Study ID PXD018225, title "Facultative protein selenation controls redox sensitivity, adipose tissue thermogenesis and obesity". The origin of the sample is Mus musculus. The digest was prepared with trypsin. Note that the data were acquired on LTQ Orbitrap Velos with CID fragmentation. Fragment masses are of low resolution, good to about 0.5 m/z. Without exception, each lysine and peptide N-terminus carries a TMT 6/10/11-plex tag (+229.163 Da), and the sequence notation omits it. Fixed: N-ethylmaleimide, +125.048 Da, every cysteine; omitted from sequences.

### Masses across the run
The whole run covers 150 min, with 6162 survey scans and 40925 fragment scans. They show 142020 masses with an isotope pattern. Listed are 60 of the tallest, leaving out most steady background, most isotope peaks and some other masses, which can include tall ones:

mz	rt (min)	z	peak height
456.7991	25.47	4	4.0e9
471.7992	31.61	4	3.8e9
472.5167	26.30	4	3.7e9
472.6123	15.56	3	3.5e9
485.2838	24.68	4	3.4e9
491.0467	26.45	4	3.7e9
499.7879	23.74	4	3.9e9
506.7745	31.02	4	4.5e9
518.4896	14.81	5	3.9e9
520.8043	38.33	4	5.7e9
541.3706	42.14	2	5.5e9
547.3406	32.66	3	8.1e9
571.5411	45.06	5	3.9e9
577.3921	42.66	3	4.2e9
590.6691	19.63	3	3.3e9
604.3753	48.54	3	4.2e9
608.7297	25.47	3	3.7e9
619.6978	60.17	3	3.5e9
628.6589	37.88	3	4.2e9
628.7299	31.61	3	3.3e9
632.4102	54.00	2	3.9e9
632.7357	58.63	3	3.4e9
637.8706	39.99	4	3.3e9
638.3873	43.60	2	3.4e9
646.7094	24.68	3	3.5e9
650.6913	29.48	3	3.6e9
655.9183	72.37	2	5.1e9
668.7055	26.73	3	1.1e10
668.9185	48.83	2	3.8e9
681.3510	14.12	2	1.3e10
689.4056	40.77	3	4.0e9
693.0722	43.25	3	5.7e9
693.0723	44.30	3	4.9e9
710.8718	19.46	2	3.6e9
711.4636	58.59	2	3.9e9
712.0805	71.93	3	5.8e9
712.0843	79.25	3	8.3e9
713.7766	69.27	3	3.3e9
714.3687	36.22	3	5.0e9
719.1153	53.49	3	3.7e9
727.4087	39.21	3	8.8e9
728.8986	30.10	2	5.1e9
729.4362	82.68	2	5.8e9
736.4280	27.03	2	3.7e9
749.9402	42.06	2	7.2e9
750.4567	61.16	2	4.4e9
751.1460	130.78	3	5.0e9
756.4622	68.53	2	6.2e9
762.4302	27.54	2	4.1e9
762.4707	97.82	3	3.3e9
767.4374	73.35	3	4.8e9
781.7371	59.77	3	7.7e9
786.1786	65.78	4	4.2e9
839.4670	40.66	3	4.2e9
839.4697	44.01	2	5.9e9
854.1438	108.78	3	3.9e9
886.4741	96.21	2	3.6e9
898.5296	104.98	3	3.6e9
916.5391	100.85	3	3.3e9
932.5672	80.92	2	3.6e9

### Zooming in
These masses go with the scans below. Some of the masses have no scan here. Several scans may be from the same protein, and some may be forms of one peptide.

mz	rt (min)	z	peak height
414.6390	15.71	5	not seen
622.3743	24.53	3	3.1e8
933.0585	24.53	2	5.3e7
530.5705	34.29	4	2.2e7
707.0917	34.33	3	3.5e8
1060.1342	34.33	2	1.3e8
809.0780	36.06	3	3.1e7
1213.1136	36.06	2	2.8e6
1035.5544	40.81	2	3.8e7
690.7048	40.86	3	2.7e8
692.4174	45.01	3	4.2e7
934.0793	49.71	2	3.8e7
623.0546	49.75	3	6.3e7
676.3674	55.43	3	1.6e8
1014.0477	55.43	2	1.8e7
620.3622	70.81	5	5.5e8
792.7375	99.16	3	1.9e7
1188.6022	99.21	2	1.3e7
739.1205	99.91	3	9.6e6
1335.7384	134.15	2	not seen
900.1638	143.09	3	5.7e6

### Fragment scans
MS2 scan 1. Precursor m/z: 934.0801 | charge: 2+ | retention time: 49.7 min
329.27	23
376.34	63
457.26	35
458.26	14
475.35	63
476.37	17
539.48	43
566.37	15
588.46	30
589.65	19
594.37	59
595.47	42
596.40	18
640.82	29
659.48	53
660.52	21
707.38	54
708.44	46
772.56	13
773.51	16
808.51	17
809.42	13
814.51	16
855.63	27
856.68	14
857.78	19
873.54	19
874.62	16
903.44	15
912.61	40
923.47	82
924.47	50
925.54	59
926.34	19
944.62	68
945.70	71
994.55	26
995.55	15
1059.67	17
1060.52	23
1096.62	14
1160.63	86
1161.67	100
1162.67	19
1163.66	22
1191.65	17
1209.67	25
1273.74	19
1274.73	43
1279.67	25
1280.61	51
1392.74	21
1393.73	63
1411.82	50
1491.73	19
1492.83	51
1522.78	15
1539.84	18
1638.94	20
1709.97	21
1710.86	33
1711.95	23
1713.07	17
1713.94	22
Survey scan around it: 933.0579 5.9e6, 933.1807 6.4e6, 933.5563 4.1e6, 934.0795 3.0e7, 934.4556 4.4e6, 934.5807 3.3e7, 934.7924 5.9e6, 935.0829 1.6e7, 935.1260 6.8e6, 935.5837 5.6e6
Annotated peaks: b1 (329.27), y1 (376.34), b2 (457.26), b2 13C (458.26), y2 (475.35), y2 13C (476.37), a3 (566.37), y3 (588.46), b3 (594.37), y4 (659.48), y4 13C (660.52), b4 (707.38), y5 (772.56), b5 (808.51), y6-H2O (855.63), y6-H2O 13C (856.68), y6 (873.54), b6 (923.47), b6 13C (924.47), prec-H2O++ (925.54), y7 (944.62), b7 (994.55), b7 13C (995.55), y8 (1059.67), y9 (1160.63), b9-NH3 (1191.65), y10 (1273.74), b10 (1279.67), b11 (1392.74), b12 (1491.73)
Best hit: VQHITDATLAIVK
Estimated probability: 99%
Other contenders: n/a
From: Acylglycerol kinase, mitochondrial (Agk, Q9ESW4)

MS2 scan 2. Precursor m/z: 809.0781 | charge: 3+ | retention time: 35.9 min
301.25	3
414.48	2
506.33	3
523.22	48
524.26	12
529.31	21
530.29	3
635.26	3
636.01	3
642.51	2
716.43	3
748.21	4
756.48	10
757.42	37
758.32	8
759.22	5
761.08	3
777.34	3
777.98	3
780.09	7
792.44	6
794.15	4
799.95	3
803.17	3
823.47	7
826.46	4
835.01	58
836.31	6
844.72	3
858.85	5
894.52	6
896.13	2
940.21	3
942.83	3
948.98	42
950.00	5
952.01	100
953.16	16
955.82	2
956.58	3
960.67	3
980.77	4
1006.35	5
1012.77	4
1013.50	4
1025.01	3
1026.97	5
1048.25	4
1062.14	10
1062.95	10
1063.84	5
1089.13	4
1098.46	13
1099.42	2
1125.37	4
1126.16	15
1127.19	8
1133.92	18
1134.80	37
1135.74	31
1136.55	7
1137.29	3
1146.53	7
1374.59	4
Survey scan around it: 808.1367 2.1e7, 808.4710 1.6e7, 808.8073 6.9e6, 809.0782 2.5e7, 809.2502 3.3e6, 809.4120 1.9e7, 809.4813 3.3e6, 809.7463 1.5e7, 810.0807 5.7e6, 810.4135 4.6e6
Annotated peaks: b1 (301.25), y4 (523.22), y4 13C (524.26), b3 (529.31), b3 13C (530.29), b4 (642.51), b5 (757.42), b5 13C (758.32), b10++ (823.47), y12++ (835.01), b11++ (858.85), b12++ (894.52), y14++ (948.98), b13++ (952.01), y15++ (1006.35), b15++ (1062.14), b16++ (1126.16)
Best hit: ALDLDSSCKEAADGYQR
Estimated probability: 99%
Other contenders: n/a
From: Stress-induced-phosphoprotein 1 (Stip1, Q60864)

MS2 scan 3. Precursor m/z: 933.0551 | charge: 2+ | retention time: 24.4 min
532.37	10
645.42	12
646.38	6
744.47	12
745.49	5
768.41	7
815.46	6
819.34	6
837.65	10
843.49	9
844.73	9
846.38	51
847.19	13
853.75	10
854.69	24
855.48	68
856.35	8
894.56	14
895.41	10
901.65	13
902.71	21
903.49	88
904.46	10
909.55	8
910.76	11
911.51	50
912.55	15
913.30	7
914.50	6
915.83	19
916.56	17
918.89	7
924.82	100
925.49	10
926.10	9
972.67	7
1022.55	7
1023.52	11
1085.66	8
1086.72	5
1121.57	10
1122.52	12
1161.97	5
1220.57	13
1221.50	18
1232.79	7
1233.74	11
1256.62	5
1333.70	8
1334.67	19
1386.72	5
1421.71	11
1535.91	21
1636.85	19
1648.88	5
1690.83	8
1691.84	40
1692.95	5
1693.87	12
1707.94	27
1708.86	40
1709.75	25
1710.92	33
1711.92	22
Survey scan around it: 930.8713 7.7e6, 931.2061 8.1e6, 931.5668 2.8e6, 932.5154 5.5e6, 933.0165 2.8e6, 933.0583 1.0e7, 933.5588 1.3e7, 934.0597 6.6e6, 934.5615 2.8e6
Annotated peaks: y2 or b3 (532.37), y3 (645.42), y3 13C (646.38), y4 (744.47), y4 13C (745.49), y5 (843.49), b11++ (846.38), b6 (894.56), b6 13C (895.41), prec-NH3++ (924.82), b7 (1022.55), y7 (1085.66), y7 13C (1086.72), b8 (1121.57), b9 (1220.57), y8 (1232.79), b10 or y9 (1333.70), b11 (1690.83)
Best hit: TNSTFNQVVLKR
Estimated probability: 99%
Other contenders: n/a
From: Large ribosomal subunit protein eL18 (Rpl18, P35980)

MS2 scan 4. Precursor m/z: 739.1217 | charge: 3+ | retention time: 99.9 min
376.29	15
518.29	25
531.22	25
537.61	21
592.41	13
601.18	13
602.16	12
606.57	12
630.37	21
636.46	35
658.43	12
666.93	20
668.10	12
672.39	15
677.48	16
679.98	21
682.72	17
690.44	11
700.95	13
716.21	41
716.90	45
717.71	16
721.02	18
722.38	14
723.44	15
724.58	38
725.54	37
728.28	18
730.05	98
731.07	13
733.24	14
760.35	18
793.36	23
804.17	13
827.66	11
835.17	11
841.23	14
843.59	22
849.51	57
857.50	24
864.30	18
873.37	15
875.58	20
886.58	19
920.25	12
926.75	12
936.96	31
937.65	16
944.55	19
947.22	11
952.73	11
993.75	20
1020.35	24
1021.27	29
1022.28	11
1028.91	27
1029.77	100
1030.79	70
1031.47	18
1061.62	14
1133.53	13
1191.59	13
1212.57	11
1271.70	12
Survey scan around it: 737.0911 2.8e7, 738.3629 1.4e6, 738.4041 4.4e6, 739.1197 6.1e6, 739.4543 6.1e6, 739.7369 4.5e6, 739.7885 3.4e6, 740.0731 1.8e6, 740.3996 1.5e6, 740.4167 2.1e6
Annotated peaks: y4 (518.29), b4 (630.37), y8++ (636.46), y9++ (679.98), prec-H2O+++ (733.24), y11++ (793.36), b11++ (849.51), b6 (857.50), y5 (875.58), y13++ (886.58), y14++ (936.96), b7 (944.55), b14++ (1021.27), y6 (1061.62), y8 (1271.70)
Best hit: LTSVLNSPLWKPVFR
Estimated probability: 99%
Other contenders: n/a
From: Zinc finger ZZ-type and EF-hand domain-containing protein 1 (Zzef1, Q5SSH7)

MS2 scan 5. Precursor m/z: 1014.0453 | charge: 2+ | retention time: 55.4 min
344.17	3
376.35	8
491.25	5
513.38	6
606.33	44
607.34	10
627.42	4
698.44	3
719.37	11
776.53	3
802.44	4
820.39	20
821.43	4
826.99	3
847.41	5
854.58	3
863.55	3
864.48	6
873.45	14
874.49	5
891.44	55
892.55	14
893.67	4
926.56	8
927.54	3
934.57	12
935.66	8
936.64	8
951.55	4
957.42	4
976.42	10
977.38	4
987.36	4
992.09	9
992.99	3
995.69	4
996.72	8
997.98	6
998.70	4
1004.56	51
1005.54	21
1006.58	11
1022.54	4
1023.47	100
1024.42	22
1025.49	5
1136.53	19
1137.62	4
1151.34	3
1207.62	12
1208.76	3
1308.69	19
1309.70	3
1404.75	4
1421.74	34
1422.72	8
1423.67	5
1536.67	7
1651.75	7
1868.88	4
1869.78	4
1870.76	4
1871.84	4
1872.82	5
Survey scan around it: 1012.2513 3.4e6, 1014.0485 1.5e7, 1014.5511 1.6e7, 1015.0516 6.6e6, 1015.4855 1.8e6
Annotated peaks: b1 (344.17), y1 (376.35), b2 (491.25), y2 (513.38), b3 (606.33), b3 13C (607.34), y3 (627.42), y4 (698.44), b4 (719.37), b5-H2O (802.44), b5 (820.39), b5 13C (821.43), a6 (863.55), b6-H2O (873.45), b6 (891.44), b6 13C (892.55), y5 (926.56), y5 13C (927.54), b7 (1004.56), b7 13C (1005.54), y6 (1023.47), y6 13C (1024.42), y7 (1136.53), y7 13C (1137.62), y8 (1207.62), y8 13C (1208.76), y9 (1308.69), y9 13C (1309.70), y10-NH3 (1404.75), y10 (1421.74), y10 13C (1422.72), y11 (1536.67), b12 (1651.75)
Best hit: NFDLTAIPCANHK
Estimated probability: 99%
Other contenders: n/a
From: Acetyl-CoA carboxylase 1 (Acaca, Q5SWU9)

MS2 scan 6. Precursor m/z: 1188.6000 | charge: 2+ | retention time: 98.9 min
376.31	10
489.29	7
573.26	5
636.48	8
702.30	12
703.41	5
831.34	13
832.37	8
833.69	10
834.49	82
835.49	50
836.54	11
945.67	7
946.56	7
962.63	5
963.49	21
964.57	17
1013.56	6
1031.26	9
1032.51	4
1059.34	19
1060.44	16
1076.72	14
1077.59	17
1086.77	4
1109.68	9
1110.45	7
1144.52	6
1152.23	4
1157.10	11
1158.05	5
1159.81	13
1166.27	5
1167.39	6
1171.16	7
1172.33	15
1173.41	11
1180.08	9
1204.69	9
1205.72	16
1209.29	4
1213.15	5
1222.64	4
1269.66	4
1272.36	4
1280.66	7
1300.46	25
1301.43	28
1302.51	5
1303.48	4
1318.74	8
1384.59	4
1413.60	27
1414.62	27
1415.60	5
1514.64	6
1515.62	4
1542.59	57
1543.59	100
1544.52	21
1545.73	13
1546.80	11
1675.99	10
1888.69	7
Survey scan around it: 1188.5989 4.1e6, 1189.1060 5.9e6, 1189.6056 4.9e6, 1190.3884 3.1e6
Annotated peaks: y1 (376.31), y2 (489.29), b2 (573.26), y3 (636.48), b3 (702.30), b3 13C (703.41), b4 (831.34), b4 13C (832.37), y5 (834.49), y5 13C (835.49), y6-NH3 (946.56), y6 (963.49), y6 13C (964.57), a5 (1031.26), b5 (1059.34), b5 13C (1060.44), y7 (1076.72), a6 (1144.52), b6 (1172.33), b6 13C (1173.41), y8 (1204.69), b7 (1300.46), b8 (1413.60), b8 13C (1414.62), a9 (1514.64), b9 (1542.59)
Best hit: DCEECIQLEPTFIK
Estimated probability: 99%
Other contenders: n/a
From: Stress-induced-phosphoprotein 1 (Stip1, Q60864)

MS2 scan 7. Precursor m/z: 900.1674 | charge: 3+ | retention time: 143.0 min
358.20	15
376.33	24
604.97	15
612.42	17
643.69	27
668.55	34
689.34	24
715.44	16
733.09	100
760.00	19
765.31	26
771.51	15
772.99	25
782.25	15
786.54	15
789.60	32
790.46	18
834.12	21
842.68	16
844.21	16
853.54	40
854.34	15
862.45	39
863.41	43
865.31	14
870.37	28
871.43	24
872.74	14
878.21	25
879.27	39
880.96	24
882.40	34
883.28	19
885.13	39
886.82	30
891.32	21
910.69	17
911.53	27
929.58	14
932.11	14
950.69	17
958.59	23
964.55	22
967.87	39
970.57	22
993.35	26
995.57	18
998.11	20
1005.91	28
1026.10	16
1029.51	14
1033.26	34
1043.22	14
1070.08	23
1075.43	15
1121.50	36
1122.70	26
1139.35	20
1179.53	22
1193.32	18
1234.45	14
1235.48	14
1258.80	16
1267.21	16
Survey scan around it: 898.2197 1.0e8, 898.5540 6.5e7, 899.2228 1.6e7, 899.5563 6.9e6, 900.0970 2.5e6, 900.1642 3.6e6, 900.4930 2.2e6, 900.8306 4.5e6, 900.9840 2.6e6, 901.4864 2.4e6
Annotated peaks: b4++ (358.20), b10++ (668.55), b4 (715.44), b11++ (733.09), y7 (765.31), b12++ (789.60), y15++ (844.21), b13++ (853.54), y8 (878.21), b6-NH3 (882.40), b6-NH3 13C (883.28), b15-H2O++ (958.59), b15++ (967.87), y9 (993.35), b7-NH3 (995.57), b16++ (1033.26), y10 (1121.50), y11 or b20++ (1234.45)
Best hit: TLRDPSLPLLELQDIMTS(+27.99)VSGR
Estimated probability: 15%
Other contenders: TLRDPSLPLLELQDIMTSVS(+27.99)GR - 15%; TLRDPSLPLLELQDIMT(+27.99)SVSGR - 10%
Same sequence; the site is what is uncertain.
From: Acetyl-CoA carboxylase 1 (Acaca, Q5SWU9), if the peptide is right

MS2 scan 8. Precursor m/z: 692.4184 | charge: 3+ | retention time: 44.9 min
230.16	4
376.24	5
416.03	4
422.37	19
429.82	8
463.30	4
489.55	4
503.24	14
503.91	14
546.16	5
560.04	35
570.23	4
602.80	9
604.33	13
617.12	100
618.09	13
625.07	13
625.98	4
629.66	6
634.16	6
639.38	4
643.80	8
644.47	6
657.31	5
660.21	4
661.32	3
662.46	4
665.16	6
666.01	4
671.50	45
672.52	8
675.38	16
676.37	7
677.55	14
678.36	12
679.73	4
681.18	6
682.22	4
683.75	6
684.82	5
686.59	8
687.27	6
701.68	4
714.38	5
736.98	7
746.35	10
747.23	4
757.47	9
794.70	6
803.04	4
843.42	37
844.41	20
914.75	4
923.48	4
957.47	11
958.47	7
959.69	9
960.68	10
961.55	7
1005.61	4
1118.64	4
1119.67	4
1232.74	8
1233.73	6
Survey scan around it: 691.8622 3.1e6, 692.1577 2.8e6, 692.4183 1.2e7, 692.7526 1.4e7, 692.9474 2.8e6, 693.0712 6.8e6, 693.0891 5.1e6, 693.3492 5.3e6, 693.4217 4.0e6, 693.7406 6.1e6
Annotated peaks: y1 (376.24), y5++ (422.37), b4++ (429.82), b5++ (503.24), b6++ (560.04), y2 (604.33), b7++ (617.12), y3-H2O (657.31), y3 (675.38), y3 13C (676.37), y4 (746.35), y4 13C (747.23), y5 (843.42), y5 13C (844.41), y6 (957.47), y6 13C (958.47), b5 (1005.61), b6 (1118.64), b7 (1232.74), b7 13C (1233.73)
Best hit: KATVFLNPAACK
Estimated probability: 99%
Other contenders: n/a
From: Acylglycerol kinase, mitochondrial (Agk, Q9ESW4)

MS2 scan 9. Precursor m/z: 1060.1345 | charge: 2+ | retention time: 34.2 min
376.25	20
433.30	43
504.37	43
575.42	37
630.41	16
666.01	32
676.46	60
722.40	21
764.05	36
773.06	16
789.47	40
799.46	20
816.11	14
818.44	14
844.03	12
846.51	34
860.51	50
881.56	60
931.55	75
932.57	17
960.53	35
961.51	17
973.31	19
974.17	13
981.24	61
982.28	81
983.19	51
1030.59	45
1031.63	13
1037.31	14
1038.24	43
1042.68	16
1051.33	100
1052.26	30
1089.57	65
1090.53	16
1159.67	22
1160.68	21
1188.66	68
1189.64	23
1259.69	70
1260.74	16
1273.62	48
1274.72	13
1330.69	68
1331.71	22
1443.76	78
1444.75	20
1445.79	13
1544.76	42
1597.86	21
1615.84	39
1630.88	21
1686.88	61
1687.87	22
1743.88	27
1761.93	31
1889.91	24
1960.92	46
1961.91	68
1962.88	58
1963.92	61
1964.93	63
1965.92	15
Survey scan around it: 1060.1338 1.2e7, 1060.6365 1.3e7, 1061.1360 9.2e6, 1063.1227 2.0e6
Annotated peaks: y1 (376.25), y2 (433.30), y3 (504.37), y4 (575.42), b7++ (630.41), b8++ (666.01), y5 (676.46), b9++ (722.40), b10++ (773.06), y6 (789.47), y12++ (816.11), a3 (818.44), b12++ (844.03), b3 (846.51), y7 (860.51), y13++ (881.56), y8 (931.55), b4 (960.53), b4 13C (961.51), y9 (1030.59), y9 13C (1031.63), prec-H2O++ (1051.33), b5 (1089.57), b5 13C (1090.53), y10 (1159.67), b6 (1188.66), b6 13C (1189.64), b7 (1259.69), b7 13C (1260.74), y11 (1273.62), y11 13C (1274.72), b8 (1330.69), b8 13C (1331.71), b9 (1443.76), b9 13C (1444.75), b10 (1544.76), b11-H2O (1597.86), b11 (1615.84), y12 (1630.88), b12 (1686.88), b12 13C (1687.87), b13 (1743.88), y13 (1761.93)
Best hit: QMKNEVAALTAAGK
Estimated probability: 99%
Other contenders: n/a
From: ATP synthase F(1) complex subunit gamma, mitochondrial (Atp5f1c, Q91VR2)

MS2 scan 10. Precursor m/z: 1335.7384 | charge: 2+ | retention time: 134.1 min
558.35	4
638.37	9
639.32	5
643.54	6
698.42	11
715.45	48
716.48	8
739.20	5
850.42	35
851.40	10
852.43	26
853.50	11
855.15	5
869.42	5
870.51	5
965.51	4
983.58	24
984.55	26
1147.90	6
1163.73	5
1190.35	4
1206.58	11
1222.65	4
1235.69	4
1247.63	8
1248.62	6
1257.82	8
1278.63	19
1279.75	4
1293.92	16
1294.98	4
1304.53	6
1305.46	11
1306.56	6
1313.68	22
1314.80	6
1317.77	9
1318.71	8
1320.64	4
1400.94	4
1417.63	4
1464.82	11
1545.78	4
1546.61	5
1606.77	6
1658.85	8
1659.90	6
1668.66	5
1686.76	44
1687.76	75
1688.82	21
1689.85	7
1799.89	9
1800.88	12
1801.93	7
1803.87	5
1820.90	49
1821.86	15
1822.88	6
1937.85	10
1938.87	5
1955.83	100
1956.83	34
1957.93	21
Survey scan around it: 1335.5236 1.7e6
Annotated peaks: b4-NH3 (698.42), b4 (715.45), b4 13C (716.48), y8 (850.42), y8 13C (851.40), y9 (965.51), a7 (984.55), y11 (1206.58), b9 (1222.65), b10-H2O (1317.77), b11 (1464.82), y15 (1658.85), y15 13C (1659.90), b14 (1820.90), b14 13C (1821.86), y18 (1955.83), y18 13C (1956.83)
Best hit: TLRDPSLPLLELQDIMTSVSGR
Estimated probability: 90%
Other contenders: n/a
From: Acetyl-CoA carboxylase 1 (Acaca, Q5SWU9)

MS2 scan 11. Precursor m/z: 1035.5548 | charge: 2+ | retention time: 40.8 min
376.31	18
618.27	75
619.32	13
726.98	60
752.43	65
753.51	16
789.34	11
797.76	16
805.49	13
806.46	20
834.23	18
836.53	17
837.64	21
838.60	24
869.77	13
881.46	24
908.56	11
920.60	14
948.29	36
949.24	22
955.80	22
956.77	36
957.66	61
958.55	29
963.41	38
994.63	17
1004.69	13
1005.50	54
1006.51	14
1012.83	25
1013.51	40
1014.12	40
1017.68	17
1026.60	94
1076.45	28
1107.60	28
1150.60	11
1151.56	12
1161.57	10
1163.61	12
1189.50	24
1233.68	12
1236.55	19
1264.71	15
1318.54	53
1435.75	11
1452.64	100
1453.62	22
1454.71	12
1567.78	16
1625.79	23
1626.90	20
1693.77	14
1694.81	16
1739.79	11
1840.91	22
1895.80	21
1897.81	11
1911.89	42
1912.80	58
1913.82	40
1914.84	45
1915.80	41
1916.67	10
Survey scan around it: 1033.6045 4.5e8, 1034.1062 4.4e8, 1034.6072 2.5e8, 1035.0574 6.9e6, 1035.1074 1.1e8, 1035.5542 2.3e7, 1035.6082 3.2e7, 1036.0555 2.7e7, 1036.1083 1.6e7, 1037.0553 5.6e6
Annotated peaks: b3 (618.27), b3 13C (619.32), y10++ (726.98), y4 (752.43), y4 13C (753.51), b5 (834.23), y5 (881.46), b6 (963.41), y6 (994.63), prec-H2O++ (1026.60), b7 (1076.45), y7 (1107.60), a8 (1161.57), b8 (1189.50), y8 (1236.55), b9 (1318.54), y10-NH3 (1435.75), y10 (1452.64), y10 13C (1453.62), y11 (1567.78), b12 (1895.80)
Best hit: SWDSEEILEGYKR
Estimated probability: 99%
Other contenders: n/a
From: Asparagine--tRNA ligase, cytoplasmic (Nars1, Q8BP47)

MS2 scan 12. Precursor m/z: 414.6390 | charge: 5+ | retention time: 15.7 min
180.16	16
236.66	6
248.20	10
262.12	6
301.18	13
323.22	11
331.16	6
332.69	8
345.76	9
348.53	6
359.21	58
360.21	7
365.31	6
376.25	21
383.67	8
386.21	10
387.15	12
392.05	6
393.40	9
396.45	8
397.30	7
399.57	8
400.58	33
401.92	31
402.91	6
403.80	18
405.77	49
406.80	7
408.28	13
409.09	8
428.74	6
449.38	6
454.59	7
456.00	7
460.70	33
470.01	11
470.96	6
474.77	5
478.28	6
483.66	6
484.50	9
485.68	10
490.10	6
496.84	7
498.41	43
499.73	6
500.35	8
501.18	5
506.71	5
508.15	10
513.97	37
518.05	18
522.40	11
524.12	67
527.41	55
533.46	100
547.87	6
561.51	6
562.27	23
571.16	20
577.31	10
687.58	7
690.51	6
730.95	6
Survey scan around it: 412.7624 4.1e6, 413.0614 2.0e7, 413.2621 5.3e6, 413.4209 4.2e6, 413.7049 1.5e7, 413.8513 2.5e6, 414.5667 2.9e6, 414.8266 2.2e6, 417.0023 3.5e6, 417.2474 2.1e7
Annotated peaks: y3++ (180.16), y2 (262.12), b1 (301.18), y3 (359.21), y3 13C (360.21), a2 (386.21), y12+++ (460.70), y13+++ (498.41), b7++ (513.97), y9++ (522.40), b12+++ (533.46), b8++ (562.27), b13+++ (571.16), b3 (577.31), b10++ (687.58), b11++ (730.95)
Best hit: ALYIHAQPLHSHLPSR
Estimated probability: 95%
Other contenders: n/a
From: Caspase recruitment domain-containing protein 19 (Card19, Q9D1I2)

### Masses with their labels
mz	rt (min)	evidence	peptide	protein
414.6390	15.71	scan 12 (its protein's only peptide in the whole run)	ALYIHAQPLHSHLPSR	Card19 (rests on one peptide)
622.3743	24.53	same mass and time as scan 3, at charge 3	TNSTFNQVVLKR	Rpl18
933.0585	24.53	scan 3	TNSTFNQVVLKR	Rpl18
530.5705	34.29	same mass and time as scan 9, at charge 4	QMKNEVAALTAAGK	Atp5f1c
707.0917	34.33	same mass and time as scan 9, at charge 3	QMKNEVAALTAAGK	Atp5f1c
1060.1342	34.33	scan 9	QMKNEVAALTAAGK	Atp5f1c
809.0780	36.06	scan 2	ALDLDSSCKEAADGYQR	Stip1
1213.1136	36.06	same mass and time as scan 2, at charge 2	ALDLDSSCKEAADGYQR	Stip1
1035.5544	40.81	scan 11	SWDSEEILEGYKR	Nars1
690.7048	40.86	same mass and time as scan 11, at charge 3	SWDSEEILEGYKR	Nars1
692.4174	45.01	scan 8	KATVFLNPAACK	Agk
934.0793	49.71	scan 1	VQHITDATLAIVK	Agk
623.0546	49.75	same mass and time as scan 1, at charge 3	VQHITDATLAIVK	Agk
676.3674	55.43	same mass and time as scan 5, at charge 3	NFDLTAIPCANHK	Acaca
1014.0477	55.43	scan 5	NFDLTAIPCANHK	Acaca
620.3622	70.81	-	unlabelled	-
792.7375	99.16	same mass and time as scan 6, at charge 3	DCEECIQLEPTFIK	Stip1
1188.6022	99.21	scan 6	DCEECIQLEPTFIK	Stip1
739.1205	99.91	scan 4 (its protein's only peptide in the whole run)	LTSVLNSPLWKPVFR	Zzef1 (rests on one peptide)
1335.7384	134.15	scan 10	TLRDPSLPLLELQDIMTSVSGR	Acaca
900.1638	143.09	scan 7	TLRDPSLPLLELQDIMTS(+27.99)VSGR (only a guess)	Acaca, if the peptide is right

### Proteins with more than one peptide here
- Scans 1 and 8: 2 peptides of Acylglycerol kinase, mitochondrial (Agk, Q9ESW4). These scans cover residues 62-73 and 172-184 of its 421 residues.
- Scans 2 and 6: 2 peptides of Stress-induced-phosphoprotein 1 (Stip1, Q60864). These scans cover residues 416-429 and 454-470 of its 543 residues.
- Scans 5 and 10: 2 peptides of Acetyl-CoA carboxylase 1 (Acaca, Q5SWU9). These scans cover residues 887-908 and 1387-1399 of its 2345 residues. Scan 7 may belong here too.